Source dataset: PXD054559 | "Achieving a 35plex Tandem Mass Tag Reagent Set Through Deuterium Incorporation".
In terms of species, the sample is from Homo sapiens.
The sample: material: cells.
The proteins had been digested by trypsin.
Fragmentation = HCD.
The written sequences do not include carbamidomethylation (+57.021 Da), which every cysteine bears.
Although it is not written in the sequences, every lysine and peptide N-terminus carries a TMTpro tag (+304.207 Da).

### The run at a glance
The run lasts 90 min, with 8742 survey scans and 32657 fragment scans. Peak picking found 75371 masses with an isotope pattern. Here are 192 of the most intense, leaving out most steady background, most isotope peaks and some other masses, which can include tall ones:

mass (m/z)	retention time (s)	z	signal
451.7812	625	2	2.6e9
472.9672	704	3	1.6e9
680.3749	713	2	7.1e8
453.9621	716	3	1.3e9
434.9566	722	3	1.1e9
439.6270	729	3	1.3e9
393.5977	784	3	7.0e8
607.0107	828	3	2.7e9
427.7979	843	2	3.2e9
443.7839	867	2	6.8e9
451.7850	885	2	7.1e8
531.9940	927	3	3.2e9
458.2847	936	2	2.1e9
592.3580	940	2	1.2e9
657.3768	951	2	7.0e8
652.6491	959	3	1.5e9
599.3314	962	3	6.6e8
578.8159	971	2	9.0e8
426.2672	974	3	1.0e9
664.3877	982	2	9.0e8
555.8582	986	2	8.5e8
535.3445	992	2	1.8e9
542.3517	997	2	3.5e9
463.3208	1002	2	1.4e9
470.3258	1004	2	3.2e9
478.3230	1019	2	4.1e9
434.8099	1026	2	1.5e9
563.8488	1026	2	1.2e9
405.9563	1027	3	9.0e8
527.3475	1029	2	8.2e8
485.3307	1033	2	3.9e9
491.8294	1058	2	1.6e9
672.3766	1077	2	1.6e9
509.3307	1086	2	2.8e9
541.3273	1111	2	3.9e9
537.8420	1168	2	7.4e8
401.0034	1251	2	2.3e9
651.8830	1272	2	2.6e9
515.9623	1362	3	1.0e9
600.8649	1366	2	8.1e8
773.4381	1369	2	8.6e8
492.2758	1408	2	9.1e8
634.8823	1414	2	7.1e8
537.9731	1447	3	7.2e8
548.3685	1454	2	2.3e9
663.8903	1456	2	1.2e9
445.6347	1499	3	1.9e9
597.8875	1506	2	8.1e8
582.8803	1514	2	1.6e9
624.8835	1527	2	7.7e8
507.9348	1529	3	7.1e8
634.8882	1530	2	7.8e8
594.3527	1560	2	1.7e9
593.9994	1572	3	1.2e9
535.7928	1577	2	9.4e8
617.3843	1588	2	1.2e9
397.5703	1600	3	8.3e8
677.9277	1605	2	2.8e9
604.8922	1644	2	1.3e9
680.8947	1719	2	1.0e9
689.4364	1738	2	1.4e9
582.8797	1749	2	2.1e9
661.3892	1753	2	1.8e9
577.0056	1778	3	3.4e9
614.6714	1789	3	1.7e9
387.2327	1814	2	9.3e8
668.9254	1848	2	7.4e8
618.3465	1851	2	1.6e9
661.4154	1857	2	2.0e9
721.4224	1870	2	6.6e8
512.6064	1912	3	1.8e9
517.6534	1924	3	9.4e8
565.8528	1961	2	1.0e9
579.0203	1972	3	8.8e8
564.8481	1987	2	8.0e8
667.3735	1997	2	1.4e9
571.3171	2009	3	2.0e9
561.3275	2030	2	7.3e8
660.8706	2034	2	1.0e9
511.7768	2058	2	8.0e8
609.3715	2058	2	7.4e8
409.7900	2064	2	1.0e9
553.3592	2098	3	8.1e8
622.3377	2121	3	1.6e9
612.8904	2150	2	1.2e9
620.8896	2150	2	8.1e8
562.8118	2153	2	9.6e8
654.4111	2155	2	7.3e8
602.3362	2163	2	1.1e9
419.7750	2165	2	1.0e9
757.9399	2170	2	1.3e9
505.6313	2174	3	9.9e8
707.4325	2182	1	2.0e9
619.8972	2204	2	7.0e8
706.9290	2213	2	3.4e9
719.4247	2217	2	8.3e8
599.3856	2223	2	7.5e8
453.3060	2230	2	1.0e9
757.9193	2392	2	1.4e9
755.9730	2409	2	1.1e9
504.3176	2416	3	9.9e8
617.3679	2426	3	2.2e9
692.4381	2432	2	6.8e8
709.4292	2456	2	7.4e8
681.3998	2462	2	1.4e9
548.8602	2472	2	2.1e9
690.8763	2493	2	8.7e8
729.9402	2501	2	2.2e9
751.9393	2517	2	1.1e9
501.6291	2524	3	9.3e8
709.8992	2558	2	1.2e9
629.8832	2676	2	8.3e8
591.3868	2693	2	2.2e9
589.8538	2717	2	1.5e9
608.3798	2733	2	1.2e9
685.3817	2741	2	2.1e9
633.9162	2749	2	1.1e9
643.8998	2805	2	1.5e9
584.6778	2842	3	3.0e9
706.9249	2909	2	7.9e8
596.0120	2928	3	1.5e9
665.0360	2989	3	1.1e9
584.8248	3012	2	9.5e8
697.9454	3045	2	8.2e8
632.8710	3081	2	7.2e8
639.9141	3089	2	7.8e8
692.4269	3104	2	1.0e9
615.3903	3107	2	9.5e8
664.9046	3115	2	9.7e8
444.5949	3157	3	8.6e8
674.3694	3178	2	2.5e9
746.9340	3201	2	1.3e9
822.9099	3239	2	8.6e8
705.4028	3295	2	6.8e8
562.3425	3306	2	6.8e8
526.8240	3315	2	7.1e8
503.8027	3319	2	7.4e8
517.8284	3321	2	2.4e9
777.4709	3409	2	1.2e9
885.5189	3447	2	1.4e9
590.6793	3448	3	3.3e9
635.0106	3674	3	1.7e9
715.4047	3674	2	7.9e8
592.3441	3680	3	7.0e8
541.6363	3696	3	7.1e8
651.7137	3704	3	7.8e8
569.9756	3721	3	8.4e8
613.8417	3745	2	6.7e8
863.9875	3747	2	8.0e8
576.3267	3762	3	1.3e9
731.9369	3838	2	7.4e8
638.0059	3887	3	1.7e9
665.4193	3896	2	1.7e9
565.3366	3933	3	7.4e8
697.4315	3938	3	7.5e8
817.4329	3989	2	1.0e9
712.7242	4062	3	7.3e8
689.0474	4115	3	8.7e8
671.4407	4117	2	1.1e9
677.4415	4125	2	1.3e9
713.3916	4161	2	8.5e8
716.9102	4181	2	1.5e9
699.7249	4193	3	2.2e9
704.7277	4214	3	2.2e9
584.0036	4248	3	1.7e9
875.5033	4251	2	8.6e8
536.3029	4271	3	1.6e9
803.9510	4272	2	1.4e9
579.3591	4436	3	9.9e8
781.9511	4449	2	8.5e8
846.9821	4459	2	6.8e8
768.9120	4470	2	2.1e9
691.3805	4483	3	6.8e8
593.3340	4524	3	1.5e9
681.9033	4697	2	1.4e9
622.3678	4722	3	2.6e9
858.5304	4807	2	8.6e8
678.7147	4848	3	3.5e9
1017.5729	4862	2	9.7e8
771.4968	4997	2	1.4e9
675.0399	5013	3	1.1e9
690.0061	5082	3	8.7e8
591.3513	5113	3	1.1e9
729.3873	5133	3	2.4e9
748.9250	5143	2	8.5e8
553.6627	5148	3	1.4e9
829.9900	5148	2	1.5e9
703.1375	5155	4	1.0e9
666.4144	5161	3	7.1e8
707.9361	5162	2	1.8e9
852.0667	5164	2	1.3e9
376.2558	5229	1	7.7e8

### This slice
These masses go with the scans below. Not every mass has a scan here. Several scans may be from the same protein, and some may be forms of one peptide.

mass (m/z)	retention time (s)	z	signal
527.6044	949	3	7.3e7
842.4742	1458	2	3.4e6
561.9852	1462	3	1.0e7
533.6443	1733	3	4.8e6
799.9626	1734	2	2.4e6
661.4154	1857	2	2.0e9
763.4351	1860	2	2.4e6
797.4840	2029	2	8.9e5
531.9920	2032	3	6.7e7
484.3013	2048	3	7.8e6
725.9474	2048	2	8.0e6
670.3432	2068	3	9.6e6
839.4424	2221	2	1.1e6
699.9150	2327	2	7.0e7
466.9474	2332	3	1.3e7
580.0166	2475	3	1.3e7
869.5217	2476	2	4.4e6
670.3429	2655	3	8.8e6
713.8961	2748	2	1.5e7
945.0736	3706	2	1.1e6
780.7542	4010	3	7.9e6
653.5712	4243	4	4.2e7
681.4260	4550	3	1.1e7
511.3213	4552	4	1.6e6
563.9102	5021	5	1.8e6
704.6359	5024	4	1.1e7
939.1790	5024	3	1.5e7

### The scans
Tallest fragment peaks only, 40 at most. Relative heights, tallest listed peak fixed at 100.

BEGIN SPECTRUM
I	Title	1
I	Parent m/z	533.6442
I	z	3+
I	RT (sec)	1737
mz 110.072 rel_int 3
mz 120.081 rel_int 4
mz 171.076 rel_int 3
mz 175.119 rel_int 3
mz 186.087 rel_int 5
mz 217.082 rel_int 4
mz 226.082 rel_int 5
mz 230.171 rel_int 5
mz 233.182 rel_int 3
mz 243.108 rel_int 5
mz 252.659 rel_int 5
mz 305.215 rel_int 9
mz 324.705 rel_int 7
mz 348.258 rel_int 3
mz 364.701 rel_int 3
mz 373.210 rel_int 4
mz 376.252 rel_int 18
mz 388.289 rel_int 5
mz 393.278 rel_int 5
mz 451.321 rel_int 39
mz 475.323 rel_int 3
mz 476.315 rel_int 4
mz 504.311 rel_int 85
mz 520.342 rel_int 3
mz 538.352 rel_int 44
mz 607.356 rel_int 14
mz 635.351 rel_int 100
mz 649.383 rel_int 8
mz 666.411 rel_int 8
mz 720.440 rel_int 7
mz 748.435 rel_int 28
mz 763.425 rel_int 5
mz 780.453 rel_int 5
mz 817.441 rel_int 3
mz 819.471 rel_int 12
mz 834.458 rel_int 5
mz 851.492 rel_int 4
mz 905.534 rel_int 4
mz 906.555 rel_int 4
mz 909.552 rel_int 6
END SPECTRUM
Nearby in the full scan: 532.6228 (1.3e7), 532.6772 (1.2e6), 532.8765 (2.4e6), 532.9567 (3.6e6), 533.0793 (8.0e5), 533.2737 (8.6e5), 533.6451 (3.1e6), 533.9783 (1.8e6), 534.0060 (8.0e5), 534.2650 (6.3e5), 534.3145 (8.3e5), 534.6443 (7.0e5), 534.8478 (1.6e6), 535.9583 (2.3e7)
Best match: AQMLANQSK
Certainty: very strong
Alternatives: none in contention
Source protein: Ankyrin repeat domain-containing protein 11 (ANKRD11, Q6UB99)
Fragment assignments: int(AN) at 186.087; int(NQ) at 243.108; cleaved tag at 305.215; y3-H2O^2 at 324.705; a1 at 348.258; b1 at 376.252; y1 at 451.321; a2 at 476.315; b2 at 504.311; y2-H2O at 520.342; y2 at 538.352; a3 at 607.356; b3 at 635.351; y3-NH3 at 649.383; y3 at 666.411; a4 at 720.440; b4 at 748.435; y4-NH3 at 763.425; y4 at 780.453; b5 at 819.471; y5-NH3 at 834.458; y5 at 851.492

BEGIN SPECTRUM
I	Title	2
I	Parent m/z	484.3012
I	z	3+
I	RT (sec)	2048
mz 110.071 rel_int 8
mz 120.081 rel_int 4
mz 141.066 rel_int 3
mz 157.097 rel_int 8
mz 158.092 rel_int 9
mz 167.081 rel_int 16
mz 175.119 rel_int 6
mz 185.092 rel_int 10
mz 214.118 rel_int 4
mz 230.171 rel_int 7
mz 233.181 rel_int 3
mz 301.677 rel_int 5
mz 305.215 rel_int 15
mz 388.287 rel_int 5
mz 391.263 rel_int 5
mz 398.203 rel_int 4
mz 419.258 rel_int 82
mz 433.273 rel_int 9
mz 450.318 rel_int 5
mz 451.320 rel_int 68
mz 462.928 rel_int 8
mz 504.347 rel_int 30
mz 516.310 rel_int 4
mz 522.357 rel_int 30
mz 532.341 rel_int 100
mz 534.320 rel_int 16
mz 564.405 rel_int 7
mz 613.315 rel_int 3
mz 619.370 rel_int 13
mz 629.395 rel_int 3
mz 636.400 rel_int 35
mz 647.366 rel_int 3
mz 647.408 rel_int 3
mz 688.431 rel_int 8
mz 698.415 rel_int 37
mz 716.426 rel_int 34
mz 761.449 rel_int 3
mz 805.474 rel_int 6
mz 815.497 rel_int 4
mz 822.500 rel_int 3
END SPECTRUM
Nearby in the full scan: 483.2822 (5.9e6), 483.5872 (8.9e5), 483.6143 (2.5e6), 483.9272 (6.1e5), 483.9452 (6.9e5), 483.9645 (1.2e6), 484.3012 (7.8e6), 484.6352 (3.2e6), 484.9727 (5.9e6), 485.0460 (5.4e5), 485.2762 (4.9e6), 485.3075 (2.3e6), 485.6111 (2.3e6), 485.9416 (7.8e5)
Best match: NIPSVNAK
Certainty: very strong
Alternatives: none in contention
Source protein: Large ribosomal subunit protein uL30m (MRPL30, Q8TCC3)
Fragment assignments: int(PS-CO) at 157.097; int(PS-H2O) at 167.081; int(PS) at 185.092; int(VN) at 214.118; cleaved tag at 305.215; a1 at 391.263; int(PSVN) at 398.203; b1 at 419.258; y1 at 451.320; a2 at 504.347; y2 at 522.357; b2 at 532.341; y3-NH3 at 619.370; b3 at 629.395; y3 at 636.400; a4 at 688.431; b4-H2O at 698.415; b4 at 716.426; y5-NH3 at 805.474; b5 at 815.497; y5 at 822.500

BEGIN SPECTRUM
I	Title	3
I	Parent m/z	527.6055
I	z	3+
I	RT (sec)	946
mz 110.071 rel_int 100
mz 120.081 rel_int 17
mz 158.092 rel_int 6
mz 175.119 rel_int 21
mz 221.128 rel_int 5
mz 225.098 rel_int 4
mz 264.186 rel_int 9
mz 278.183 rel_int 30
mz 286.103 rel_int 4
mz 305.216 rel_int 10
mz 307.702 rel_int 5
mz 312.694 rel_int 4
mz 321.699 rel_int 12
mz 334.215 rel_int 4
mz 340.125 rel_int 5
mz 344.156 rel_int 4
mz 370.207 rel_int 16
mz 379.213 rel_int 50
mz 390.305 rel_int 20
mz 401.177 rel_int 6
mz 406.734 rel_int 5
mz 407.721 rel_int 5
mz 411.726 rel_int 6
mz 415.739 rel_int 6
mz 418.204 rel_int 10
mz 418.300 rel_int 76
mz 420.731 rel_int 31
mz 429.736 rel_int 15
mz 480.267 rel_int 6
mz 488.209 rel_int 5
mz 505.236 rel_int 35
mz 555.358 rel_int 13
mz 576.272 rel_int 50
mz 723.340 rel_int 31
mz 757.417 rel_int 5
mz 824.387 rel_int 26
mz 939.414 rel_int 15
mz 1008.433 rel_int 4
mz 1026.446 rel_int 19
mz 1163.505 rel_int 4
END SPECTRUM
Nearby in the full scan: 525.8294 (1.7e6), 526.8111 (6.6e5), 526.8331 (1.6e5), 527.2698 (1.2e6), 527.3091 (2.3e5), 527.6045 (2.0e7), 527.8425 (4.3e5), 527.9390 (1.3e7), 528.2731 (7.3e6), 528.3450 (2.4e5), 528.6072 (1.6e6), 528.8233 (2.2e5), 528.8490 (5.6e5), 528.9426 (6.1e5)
Best match: IHSDTFASGGER
Certainty: very strong
Alternatives: none in contention
Source protein: TGF-beta-activated kinase 1 and MAP3K7-binding protein 1 (TAB1, Q15750)
Fragment assignments: immonium H at 110.071; immonium F at 120.081; y1-NH3 at 158.092; y1 at 175.119; int(HS) at 225.098; b2^2 at 278.183; cleaved tag at 305.216; b3-H2O^2 at 312.694; b3^2 at 321.699; int(HSD) at 340.125; y3-NH3 at 344.156; b4-H2O^2 at 370.207; b4^2 at 379.213; a1 at 390.305; y4-NH3 at 401.177; y4 at 418.204; b1 at 418.300; b5-H2O^2 at 420.731; b5^2 at 429.736; y5-NH3 at 488.209; y5 at 505.236; b2 at 555.358; y6 at 576.272; y7 at 723.340; b4 at 757.417; y8 at 824.387; y9 at 939.414; y10-H2O at 1008.433; y10 at 1026.446; y11 at 1163.505

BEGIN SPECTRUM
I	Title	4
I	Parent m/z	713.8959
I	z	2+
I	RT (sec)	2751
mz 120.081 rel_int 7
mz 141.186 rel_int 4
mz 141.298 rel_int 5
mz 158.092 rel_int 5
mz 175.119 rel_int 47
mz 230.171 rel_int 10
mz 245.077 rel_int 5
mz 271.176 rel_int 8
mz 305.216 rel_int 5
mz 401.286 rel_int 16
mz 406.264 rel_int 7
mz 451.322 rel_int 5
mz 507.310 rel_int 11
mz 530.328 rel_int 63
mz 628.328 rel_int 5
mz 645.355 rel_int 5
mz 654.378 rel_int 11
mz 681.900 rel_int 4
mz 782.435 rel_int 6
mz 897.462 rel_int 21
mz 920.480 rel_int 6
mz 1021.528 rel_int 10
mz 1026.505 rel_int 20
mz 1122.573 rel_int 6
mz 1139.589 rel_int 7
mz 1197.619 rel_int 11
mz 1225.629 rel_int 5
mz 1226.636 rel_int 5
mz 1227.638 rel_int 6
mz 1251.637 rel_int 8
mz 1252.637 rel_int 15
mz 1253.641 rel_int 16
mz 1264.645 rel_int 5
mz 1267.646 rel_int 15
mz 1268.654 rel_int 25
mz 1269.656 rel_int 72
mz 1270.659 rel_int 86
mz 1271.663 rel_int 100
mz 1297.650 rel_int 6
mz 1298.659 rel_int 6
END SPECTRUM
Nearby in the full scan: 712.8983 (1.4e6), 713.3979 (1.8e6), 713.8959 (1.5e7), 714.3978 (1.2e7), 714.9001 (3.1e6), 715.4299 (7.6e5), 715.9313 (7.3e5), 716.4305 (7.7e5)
Best match: TTFQDELIR
Certainty: very strong
Alternatives: none in contention
Source protein: Microtubule-associated protein 9 (MAP9, Q49MG5)
Fragment assignments: immonium F at 120.081; y1-NH3 at 158.092; y1 at 175.119; y2-NH3 at 271.176; cleaved tag at 305.216; y3 at 401.286; b1 at 406.264; b2 at 507.310; y4 at 530.328; y5-NH3 at 628.328; y5 at 645.355; b3 at 654.378; b4 at 782.435; b5 at 897.462; y7 at 920.480; y8 at 1021.528; b6 at 1026.505; b7 at 1139.589

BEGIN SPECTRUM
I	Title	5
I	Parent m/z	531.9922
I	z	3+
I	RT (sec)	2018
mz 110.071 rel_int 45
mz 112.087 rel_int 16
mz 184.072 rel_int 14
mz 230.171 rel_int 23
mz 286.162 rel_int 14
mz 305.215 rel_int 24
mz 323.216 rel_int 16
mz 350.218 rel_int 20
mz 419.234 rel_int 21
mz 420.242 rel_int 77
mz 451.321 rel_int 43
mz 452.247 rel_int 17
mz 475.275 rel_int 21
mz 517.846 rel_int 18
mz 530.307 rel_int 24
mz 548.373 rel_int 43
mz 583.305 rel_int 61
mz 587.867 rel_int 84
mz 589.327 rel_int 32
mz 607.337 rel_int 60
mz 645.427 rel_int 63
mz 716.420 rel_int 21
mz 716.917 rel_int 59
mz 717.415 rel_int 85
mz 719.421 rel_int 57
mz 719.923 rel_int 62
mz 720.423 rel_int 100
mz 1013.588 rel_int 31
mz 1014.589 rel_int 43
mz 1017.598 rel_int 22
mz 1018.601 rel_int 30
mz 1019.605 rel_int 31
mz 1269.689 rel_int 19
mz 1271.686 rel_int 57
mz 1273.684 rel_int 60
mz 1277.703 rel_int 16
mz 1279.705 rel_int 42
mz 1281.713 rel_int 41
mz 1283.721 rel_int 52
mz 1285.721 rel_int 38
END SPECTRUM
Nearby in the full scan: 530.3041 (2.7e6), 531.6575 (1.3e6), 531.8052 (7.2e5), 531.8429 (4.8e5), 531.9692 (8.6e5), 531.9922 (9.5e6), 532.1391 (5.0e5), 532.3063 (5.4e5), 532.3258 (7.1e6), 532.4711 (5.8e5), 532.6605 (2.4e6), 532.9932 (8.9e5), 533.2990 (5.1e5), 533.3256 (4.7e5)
Best match: DYPLRPPK
Certainty: very strong
Alternatives: none in contention
Source protein: Ubiquitin-conjugating enzyme E2 G1 (UBE2G1, P62253)
Fragment assignments: immonium R-NH3 at 112.087; cleaved tag at 305.215; y3^2 at 323.216; b1 at 420.242; y1 at 451.321; b5^2 at 475.275; int(YPLR) at 530.307; y2 at 548.373; b2 at 583.305; y7^2 at 587.867; y3 at 645.427

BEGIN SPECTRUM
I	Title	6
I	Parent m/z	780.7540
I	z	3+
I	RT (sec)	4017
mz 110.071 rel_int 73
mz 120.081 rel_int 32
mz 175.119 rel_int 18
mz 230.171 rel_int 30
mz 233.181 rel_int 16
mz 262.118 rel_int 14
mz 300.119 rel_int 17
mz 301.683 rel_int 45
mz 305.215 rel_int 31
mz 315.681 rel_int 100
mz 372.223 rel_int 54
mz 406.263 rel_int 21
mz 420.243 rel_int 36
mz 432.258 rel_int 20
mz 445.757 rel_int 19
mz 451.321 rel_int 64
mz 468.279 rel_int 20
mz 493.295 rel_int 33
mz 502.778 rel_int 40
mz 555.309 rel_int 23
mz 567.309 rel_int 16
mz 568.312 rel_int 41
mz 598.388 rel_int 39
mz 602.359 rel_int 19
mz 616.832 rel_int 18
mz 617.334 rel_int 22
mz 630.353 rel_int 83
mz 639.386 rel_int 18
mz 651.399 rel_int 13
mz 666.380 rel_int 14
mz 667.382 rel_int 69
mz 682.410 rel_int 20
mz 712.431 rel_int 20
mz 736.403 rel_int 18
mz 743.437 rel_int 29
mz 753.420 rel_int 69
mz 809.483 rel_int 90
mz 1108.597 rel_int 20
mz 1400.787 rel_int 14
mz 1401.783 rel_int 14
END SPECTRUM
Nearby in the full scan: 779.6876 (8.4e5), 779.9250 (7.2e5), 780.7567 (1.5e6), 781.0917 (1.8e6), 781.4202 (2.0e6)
Best match: TSHLFNLDPSDPNFK
Certainty: very strong
Alternatives: none in contention
Source protein: ESF1 homolog (ESF1, Q9H501)
Fragment assignments: immonium H at 110.071; immonium F at 120.081; int(FN) at 262.118; int(DPS) at 300.119; cleaved tag at 305.215; b3^2 at 315.681; b4^2 at 372.223; b1 at 406.263; b5^2 at 445.757; y1 at 451.321; b2 at 493.295; b6^2 at 502.778; y2 at 598.388; a3 at 602.359; b8^2 at 616.832; b8^2 iso1 at 617.334; b3 at 630.353; y3 at 712.431; b4 at 743.437; y4 at 809.483; y7 at 1108.597

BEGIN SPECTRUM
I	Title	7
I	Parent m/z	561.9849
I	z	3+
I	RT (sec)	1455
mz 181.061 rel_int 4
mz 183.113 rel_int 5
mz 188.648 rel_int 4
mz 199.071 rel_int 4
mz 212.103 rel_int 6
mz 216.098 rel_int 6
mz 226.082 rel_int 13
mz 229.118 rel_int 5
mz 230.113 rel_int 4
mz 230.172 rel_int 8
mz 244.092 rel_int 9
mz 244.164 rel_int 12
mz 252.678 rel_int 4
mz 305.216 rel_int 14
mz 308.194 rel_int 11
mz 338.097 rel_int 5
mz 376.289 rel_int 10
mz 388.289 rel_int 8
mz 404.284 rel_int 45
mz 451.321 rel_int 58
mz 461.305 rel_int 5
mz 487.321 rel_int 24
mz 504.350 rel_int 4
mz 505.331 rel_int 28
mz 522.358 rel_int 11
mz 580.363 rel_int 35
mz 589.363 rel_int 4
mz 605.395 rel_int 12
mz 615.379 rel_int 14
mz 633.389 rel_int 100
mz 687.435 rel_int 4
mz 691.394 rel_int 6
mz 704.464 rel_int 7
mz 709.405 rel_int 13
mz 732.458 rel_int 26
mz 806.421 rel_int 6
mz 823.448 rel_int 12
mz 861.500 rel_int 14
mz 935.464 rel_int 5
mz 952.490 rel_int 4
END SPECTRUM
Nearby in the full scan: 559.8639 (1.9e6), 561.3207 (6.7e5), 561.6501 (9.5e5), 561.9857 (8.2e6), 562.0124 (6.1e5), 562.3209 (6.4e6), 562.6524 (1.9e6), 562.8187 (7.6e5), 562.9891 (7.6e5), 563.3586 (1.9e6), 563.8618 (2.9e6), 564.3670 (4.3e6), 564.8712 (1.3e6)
Best match: VTQVENEEK
Certainty: very strong
Alternatives: none in contention
Source protein: Nuclear envelope integral membrane protein 1 (NEMP1, O14524)
Fragment assignments: int(TQ-H2O) at 212.103; int(EN-CO) at 216.098; int(EN-H2O) at 226.082; int(VE) at 229.118; int(TQ) at 230.113; int(EN) at 244.092; cleaved tag at 305.216; a1 at 376.289; b1 at 404.284; y1 at 451.321; b2-H2O at 487.321; b2 at 505.331; y2 at 580.363; a3 at 605.395; b3-H2O at 615.379; b3 at 633.389; y3-H2O at 691.394; a4 at 704.464; y3 at 709.405; b4 at 732.458; y4-NH3 at 806.421; y4 at 823.448; b5 at 861.500; y5-NH3 at 935.464; y5 at 952.490

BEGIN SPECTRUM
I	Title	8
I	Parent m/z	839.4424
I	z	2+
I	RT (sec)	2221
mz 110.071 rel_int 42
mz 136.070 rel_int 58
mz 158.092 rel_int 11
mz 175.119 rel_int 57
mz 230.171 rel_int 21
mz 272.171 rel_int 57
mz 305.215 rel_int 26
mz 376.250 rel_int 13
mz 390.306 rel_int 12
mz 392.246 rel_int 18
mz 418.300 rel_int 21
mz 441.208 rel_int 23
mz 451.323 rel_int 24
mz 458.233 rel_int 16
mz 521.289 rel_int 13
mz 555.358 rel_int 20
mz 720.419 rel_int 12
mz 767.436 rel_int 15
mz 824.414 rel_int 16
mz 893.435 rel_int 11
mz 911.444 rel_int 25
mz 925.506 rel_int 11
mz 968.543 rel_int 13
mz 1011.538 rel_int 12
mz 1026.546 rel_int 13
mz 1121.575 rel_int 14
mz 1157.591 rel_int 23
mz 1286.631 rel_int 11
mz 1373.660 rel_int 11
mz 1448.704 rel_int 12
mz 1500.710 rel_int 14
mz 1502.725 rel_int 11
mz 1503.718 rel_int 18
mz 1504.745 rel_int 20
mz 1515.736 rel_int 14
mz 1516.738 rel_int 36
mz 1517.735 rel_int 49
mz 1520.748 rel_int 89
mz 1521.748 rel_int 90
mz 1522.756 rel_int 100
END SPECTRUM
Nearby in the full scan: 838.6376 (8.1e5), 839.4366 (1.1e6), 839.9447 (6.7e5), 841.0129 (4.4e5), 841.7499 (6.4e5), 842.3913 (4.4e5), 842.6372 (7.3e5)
Best match: SEMTASPLVGPER
Certainty: very strong
Alternatives: none in contention
Source protein: Serine/threonine-protein kinase MARK1 (MARK1, Q9P0L2)
Fragment assignments: y1-NH3 at 158.092; y1 at 175.119; cleaved tag at 305.215; b1 at 392.246; y4-NH3 at 441.208; y4 at 458.233; b2 at 521.289; y7 at 767.436; b5 at 824.414; b6-H2O at 893.435; b6 at 911.444; y9 at 925.506; y10 at 1026.546; b8 at 1121.575; y11 at 1157.591; y12 at 1286.631

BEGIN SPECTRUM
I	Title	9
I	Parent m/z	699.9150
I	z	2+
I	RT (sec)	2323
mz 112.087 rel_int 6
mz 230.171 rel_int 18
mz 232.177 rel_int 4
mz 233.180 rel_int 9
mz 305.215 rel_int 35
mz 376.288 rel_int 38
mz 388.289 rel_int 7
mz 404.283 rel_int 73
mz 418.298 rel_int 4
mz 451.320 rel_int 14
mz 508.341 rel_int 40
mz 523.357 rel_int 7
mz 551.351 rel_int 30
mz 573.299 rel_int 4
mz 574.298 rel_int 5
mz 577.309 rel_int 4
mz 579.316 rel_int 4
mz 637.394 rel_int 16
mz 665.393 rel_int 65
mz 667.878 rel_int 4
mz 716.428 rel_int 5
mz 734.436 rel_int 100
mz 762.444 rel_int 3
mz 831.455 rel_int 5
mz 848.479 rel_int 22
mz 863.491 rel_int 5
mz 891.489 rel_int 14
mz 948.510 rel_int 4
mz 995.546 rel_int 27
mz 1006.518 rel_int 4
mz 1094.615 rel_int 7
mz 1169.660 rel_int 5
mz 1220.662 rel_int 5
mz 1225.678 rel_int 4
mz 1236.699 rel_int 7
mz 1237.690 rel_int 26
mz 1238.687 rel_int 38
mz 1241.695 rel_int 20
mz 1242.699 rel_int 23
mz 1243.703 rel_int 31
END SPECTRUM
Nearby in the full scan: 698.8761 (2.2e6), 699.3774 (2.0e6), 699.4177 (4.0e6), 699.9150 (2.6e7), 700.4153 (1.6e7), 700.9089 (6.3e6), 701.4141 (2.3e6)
Best match: VFNPEGK
Certainty: very strong
Alternatives: none in contention
Source protein: General transcription factor 3C polypeptide 4 (GTF3C4, Q9UKN8)
Fragment assignments: cleaved tag at 305.215; a1 at 376.288; b1 at 404.283; y1 at 451.320; y2 at 508.341; a2 at 523.357; b2 at 551.351; b3 at 665.393; y4-H2O at 716.428; y4 at 734.436; b4 at 762.444; y5-NH3 at 831.455; y5 at 848.479; a5 at 863.491; b5 at 891.489; b6 at 948.510; y6 at 995.546

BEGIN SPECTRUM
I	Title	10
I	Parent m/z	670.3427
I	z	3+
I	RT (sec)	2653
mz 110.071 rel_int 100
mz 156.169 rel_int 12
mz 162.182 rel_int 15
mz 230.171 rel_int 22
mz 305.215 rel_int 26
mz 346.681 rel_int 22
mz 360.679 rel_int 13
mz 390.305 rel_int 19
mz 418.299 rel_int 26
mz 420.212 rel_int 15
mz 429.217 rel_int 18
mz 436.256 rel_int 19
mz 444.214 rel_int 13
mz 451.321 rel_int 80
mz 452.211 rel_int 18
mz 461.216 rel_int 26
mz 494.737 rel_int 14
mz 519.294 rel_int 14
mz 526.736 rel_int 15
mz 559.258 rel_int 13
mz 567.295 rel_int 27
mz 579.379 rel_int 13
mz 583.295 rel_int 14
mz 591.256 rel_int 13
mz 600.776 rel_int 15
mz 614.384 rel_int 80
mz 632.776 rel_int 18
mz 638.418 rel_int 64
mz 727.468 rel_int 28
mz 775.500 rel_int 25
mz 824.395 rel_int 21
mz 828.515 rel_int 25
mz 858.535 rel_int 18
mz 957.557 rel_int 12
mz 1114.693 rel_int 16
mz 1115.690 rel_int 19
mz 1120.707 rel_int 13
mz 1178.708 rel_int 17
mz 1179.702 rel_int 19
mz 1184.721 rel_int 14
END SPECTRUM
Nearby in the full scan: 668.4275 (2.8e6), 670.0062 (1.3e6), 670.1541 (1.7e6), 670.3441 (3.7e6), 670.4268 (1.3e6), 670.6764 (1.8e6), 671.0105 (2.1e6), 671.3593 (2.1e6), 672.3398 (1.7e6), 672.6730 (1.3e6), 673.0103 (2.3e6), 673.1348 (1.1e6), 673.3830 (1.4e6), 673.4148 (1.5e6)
Best match: MM[Oxidation]HSNMETLYK
Certainty: strong
Alternatives: none in contention
Source protein: Protein diaphanous homolog 1 (DIAPH1, O60610)
Fragment assignments: immonium H at 110.071; cleaved tag at 305.215; b3^2 at 360.679; b1 at 436.256; y1 at 451.321; b5-H2O^2 at 452.211; b5^2 at 461.216; b2-CH4SO at 519.294; b6^2 at 526.736; b2 at 583.295; b7^2 at 591.256; y2 at 614.384; b8-H2O^2 at 632.776; y3 at 727.468; y4 at 828.515; y5 at 957.557

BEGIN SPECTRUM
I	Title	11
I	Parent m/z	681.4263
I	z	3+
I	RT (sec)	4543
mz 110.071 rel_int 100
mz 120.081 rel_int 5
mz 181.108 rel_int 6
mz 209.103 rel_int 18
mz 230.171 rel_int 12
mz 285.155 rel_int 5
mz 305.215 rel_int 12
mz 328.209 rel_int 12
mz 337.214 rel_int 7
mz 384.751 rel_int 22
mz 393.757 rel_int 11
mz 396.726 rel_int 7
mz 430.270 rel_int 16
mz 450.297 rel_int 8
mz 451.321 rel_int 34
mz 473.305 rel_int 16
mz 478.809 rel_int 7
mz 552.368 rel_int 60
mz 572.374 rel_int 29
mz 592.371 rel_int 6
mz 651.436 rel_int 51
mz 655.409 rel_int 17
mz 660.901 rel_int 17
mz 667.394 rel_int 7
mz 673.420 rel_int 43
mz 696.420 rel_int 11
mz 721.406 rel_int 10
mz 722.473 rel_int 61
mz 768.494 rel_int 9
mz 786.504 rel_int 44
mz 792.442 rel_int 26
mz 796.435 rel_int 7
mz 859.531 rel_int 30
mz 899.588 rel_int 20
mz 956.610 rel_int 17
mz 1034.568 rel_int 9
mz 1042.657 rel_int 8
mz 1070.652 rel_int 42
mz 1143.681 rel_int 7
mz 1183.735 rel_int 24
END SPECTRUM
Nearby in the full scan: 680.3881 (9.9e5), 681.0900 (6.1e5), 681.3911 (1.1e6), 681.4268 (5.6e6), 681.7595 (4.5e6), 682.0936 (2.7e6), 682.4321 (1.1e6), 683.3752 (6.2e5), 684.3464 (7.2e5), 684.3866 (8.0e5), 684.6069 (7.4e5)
Best match: PAVTLLGNIHAVTK
Certainty: very strong
Alternatives: none in contention
Source protein: 2-hydroxyacyl-CoA lyase 1 (HACL1, Q9UJ83)
Fragment assignments: immonium H at 110.071; int(HA-CO) at 181.108; int(HA) at 209.103; int(LGN) at 285.155; cleaved tag at 305.215; y5^2 at 430.270; y1 at 451.321; b2 at 473.305; y2 at 552.368; b3 at 572.374; y3 at 651.436; b4-H2O at 655.409; b10^2 at 660.901; b4 at 673.420; b11^2 at 696.420; y4 at 722.473; b5-H2O at 768.494; b5 at 786.504; y5 at 859.531; b6 at 899.588; b7 at 956.610; a8 at 1042.657; b8 at 1070.652; y8 at 1143.681; b9 at 1183.735

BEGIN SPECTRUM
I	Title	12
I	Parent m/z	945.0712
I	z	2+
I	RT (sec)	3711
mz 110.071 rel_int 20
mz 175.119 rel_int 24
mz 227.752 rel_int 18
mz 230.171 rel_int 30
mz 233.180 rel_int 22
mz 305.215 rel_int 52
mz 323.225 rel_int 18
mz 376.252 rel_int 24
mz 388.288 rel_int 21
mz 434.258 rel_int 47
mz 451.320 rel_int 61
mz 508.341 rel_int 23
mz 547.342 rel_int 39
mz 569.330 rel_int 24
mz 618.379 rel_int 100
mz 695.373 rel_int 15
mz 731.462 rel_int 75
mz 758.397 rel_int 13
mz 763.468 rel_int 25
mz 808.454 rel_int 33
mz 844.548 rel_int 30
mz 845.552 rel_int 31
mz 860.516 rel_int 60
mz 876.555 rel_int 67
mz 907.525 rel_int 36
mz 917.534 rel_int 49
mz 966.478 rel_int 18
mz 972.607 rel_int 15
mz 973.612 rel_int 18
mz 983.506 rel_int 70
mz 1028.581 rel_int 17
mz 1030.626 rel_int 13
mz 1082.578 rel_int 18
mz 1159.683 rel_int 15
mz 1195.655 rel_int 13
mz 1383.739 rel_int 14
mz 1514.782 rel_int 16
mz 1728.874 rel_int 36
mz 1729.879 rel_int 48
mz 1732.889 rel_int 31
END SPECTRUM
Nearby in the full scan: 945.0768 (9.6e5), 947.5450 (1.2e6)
Best match: ELAIIQGPPGTGK
Certainty: very strong
Alternatives: none in contention
Source protein: NFX1-type zinc finger-containing protein 1 (ZNFX1, Q9P2E3)
Fragment assignments: cleaved tag at 305.215; b1 at 434.258; y1 at 451.320; y2 at 508.341; b2 at 547.342; b3 at 618.379; b4 at 731.462; y5 at 763.468; b5 at 844.548; b5 iso1 at 845.552; y6 at 860.516; y7 at 917.534; b6 at 972.607

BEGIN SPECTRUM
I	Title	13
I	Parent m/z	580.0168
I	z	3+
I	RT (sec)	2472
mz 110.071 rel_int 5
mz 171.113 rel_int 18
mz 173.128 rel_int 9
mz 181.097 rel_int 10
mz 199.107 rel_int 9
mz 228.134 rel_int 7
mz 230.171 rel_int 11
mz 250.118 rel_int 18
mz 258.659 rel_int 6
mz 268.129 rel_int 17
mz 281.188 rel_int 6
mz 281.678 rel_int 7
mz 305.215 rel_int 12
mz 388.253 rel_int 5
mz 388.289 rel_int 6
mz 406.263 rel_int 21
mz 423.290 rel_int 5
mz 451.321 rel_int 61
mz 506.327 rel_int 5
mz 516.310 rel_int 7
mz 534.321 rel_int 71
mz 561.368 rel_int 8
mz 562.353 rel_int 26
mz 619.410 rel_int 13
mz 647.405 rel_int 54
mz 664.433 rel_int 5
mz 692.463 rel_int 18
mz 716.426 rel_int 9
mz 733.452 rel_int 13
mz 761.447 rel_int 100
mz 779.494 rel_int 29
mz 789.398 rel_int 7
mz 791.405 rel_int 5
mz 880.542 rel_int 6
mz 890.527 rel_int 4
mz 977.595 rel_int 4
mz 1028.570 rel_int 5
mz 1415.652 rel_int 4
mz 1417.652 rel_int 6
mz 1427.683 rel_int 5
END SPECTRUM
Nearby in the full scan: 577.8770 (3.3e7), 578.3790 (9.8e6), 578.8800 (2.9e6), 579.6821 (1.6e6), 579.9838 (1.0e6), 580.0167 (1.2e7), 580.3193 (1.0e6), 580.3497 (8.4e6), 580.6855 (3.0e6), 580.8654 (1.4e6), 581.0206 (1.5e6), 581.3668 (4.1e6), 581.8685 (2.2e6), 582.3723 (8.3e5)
Best match: TQLNPTSLQK
Certainty: very strong
Alternatives: none in contention
Source protein: Serine/threonine-protein kinase MARK1 (MARK1, Q9P0L2) (or a close relative)
Fragment assignments: int(PT-CO) at 171.113; int(PT-H2O) at 181.097; int(PT) at 199.107; int(LN) at 228.134; y2-NH3^2 at 281.678; cleaved tag at 305.215; b1 at 406.263; y1 at 451.321; a2 at 506.327; b2-H2O at 516.310; b2 at 534.321; y2-H2O at 561.368; y2-NH3 at 562.353; a3 at 619.410; b3 at 647.405; y3 at 692.463; a4 at 733.452; b4 at 761.447; y4 at 779.494; y5 at 880.542; y6 at 977.595; b7-H2O at 1028.570

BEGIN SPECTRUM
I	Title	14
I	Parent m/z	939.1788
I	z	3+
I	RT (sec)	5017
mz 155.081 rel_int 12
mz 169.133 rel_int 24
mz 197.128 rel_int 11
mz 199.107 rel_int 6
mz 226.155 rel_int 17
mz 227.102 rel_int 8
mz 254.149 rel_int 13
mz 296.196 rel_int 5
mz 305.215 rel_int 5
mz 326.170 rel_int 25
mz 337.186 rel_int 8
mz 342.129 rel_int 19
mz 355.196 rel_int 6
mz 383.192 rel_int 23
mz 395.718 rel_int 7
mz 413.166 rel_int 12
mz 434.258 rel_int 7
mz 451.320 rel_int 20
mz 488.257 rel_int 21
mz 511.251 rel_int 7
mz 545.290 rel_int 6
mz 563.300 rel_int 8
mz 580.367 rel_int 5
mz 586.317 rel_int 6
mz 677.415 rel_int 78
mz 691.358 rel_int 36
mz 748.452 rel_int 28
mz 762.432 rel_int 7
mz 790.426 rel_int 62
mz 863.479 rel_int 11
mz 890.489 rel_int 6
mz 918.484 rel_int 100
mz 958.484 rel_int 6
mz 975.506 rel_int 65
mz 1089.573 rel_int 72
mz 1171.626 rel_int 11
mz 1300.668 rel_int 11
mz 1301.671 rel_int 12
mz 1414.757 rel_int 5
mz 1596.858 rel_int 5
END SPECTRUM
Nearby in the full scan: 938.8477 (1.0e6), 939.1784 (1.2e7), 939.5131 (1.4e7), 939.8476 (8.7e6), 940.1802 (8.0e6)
Best match: EEQVQGPVELLSIPEDAPEK
Certainty: very strong
Alternatives: none in contention
Source protein: ESF1 homolog (ESF1, Q9H501)
Fragment assignments: int(GP) at 155.081; int(PV-CO) at 169.133; int(PV) at 197.128; int(PE-CO) at 199.107; int(PE) at 227.102; int(GPV) at 254.149; cleaved tag at 305.215; int(PVE) at 326.170; int(PED) at 342.129; int(GPVE) at 383.192; int(PEDA) at 413.166; b1 at 434.258; y1 at 451.320; y7^2 at 545.290; b2 at 563.300; y2 at 580.367; y3 at 677.415; b3 at 691.358; y4 at 748.452; a4 at 762.432; b4 at 790.426; y5 at 863.479; a5 at 890.489; b5 at 918.484; b6-NH3 at 958.484; b6 at 975.506; y7 at 1089.573; b8 at 1171.626; b9 at 1300.668; b9 iso1 at 1301.671

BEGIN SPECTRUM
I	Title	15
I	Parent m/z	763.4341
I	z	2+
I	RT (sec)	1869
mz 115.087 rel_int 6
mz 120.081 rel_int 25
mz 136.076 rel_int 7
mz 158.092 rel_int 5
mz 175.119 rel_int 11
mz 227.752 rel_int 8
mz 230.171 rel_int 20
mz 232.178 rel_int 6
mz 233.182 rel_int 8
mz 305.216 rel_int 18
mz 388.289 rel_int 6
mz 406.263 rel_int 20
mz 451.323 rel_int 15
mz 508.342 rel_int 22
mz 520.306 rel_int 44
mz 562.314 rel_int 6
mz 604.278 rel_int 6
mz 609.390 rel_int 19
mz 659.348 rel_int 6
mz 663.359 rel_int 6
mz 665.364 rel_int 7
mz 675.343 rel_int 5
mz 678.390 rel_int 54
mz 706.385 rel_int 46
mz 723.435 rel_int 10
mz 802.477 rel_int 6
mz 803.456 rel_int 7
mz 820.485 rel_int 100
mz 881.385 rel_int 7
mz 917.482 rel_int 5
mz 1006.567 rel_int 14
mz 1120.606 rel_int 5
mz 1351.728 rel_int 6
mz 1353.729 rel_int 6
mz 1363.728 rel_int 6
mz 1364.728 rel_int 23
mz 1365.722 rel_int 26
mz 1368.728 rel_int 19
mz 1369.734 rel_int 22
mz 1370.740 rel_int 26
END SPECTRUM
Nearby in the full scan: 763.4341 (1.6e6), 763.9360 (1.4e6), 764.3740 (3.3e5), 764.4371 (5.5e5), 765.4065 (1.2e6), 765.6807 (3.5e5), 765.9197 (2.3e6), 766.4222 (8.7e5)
Best match: TNWPNTGK
Certainty: very strong
Alternatives: none in contention
Source protein: RAD50-interacting protein 1 (RINT1, Q6NUQ1)
Fragment assignments: cleaved tag at 305.216; b1 at 406.263; y1 at 451.323; y2 at 508.342; b2 at 520.306; y3 at 609.390; a3 at 678.390; b3 at 706.385; y4 at 723.435; y5-H2O at 802.477; y5-NH3 at 803.456; y5 at 820.485; b5 at 917.482; y6 at 1006.567; y7 at 1120.606

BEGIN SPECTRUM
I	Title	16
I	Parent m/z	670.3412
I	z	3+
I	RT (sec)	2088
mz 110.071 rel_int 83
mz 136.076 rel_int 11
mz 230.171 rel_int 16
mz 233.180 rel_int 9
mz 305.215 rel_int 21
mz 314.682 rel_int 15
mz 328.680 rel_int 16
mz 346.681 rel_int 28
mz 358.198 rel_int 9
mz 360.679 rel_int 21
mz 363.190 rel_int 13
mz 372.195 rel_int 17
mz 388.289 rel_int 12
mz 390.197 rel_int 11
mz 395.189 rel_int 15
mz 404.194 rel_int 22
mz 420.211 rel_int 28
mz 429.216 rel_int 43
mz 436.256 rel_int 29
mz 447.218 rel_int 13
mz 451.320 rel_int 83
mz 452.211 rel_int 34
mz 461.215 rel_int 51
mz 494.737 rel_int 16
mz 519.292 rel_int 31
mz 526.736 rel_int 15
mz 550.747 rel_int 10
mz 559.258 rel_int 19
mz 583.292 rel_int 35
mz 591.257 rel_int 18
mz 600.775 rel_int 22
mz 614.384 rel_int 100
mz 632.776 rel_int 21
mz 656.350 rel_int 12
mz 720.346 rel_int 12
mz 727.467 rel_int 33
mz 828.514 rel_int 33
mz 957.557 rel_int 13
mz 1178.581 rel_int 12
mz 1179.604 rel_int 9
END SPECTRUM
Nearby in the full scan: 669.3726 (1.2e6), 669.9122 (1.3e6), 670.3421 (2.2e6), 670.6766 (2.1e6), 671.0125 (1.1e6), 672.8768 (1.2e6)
Same precursor as scan 10, but 9 min earlier. The peaks in common include that scan's b5^2, b6^2, b7^2, y1, y2, y3, y4 and y5.
Best match: MM[Oxidation]HSNMETLYK
Certainty: strong
Alternatives: none in contention
Source protein: Protein diaphanous homolog 1 (DIAPH1, O60610)
Fragment assignments: immonium H at 110.071; immonium Y at 136.076; cleaved tag at 305.215; b3^2 at 360.679; b4-H2O^2 at 395.189; b4^2 at 404.194; b1 at 436.256; y1 at 451.320; b5-H2O^2 at 452.211; b5^2 at 461.215; b2-CH4SO at 519.292; b6^2 at 526.736; b2 at 583.292; b7^2 at 591.257; y2 at 614.384; b8-H2O^2 at 632.776; b3-CH4SO at 656.350; b3 at 720.346; y3 at 727.467; y4 at 828.514; y5 at 957.557

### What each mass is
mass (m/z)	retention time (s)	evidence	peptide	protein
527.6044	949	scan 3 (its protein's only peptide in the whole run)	IHSDTFASGGER	TAB1 (rests on one peptide)
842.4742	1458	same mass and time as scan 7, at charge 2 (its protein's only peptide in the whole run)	VTQVENEEK	NEMP1 (rests on one peptide)
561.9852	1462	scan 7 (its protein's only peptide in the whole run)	VTQVENEEK	NEMP1 (rests on one peptide)
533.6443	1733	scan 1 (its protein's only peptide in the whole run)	AQMLANQSK	ANKRD11 (rests on one peptide)
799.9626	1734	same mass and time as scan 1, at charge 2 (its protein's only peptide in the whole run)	AQMLANQSK	ANKRD11 (rests on one peptide)
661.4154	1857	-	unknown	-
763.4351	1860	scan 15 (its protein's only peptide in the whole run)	TNWPNTGK	RINT1 (rests on one peptide)
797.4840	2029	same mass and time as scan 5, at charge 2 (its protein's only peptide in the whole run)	DYPLRPPK	UBE2G1 (rests on one peptide)
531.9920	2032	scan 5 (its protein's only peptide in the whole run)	DYPLRPPK	UBE2G1 (rests on one peptide)
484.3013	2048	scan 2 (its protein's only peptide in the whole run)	NIPSVNAK	MRPL30 (rests on one peptide)
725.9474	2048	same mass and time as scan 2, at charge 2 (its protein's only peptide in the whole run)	NIPSVNAK	MRPL30 (rests on one peptide)
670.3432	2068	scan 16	MM[Oxidation]HSNMETLYK	DIAPH1
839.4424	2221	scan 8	SEMTASPLVGPER	MARK1
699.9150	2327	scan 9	VFNPEGK	GTF3C4
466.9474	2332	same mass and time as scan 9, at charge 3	VFNPEGK	GTF3C4
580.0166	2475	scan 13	TQLNPTSLQK	MARK1 (or a close relative)
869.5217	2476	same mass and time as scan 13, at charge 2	TQLNPTSLQK	MARK1 (or a close relative)
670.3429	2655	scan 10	MM[Oxidation]HSNMETLYK	DIAPH1
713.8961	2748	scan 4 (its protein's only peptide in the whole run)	TTFQDELIR	MAP9 (rests on one peptide)
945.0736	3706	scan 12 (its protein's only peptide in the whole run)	ELAIIQGPPGTGK	ZNFX1 (rests on one peptide)
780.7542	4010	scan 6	TSHLFNLDPSDPNFK	ESF1
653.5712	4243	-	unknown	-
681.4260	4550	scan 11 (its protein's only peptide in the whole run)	PAVTLLGNIHAVTK	HACL1 (rests on one peptide)
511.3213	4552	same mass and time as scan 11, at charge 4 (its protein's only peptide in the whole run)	PAVTLLGNIHAVTK	HACL1 (rests on one peptide)
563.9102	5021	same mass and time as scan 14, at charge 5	EEQVQGPVELLSIPEDAPEK	ESF1
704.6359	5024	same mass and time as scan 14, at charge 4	EEQVQGPVELLSIPEDAPEK	ESF1
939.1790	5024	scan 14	EEQVQGPVELLSIPEDAPEK	ESF1

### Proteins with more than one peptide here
- Scans 6 and 14: 2 peptides of ESF1 homolog (ESF1, Q9H501). These scans cover residues 396-415 and 767-781 of its 851 residues.
- Scans 8 and 13: 2 peptides of Serine/threonine-protein kinase MARK1 (MARK1, Q9P0L2). These scans cover residues 94-103 and 470-482 of its 795 residues. 1 of the peptides could also come from a close relative.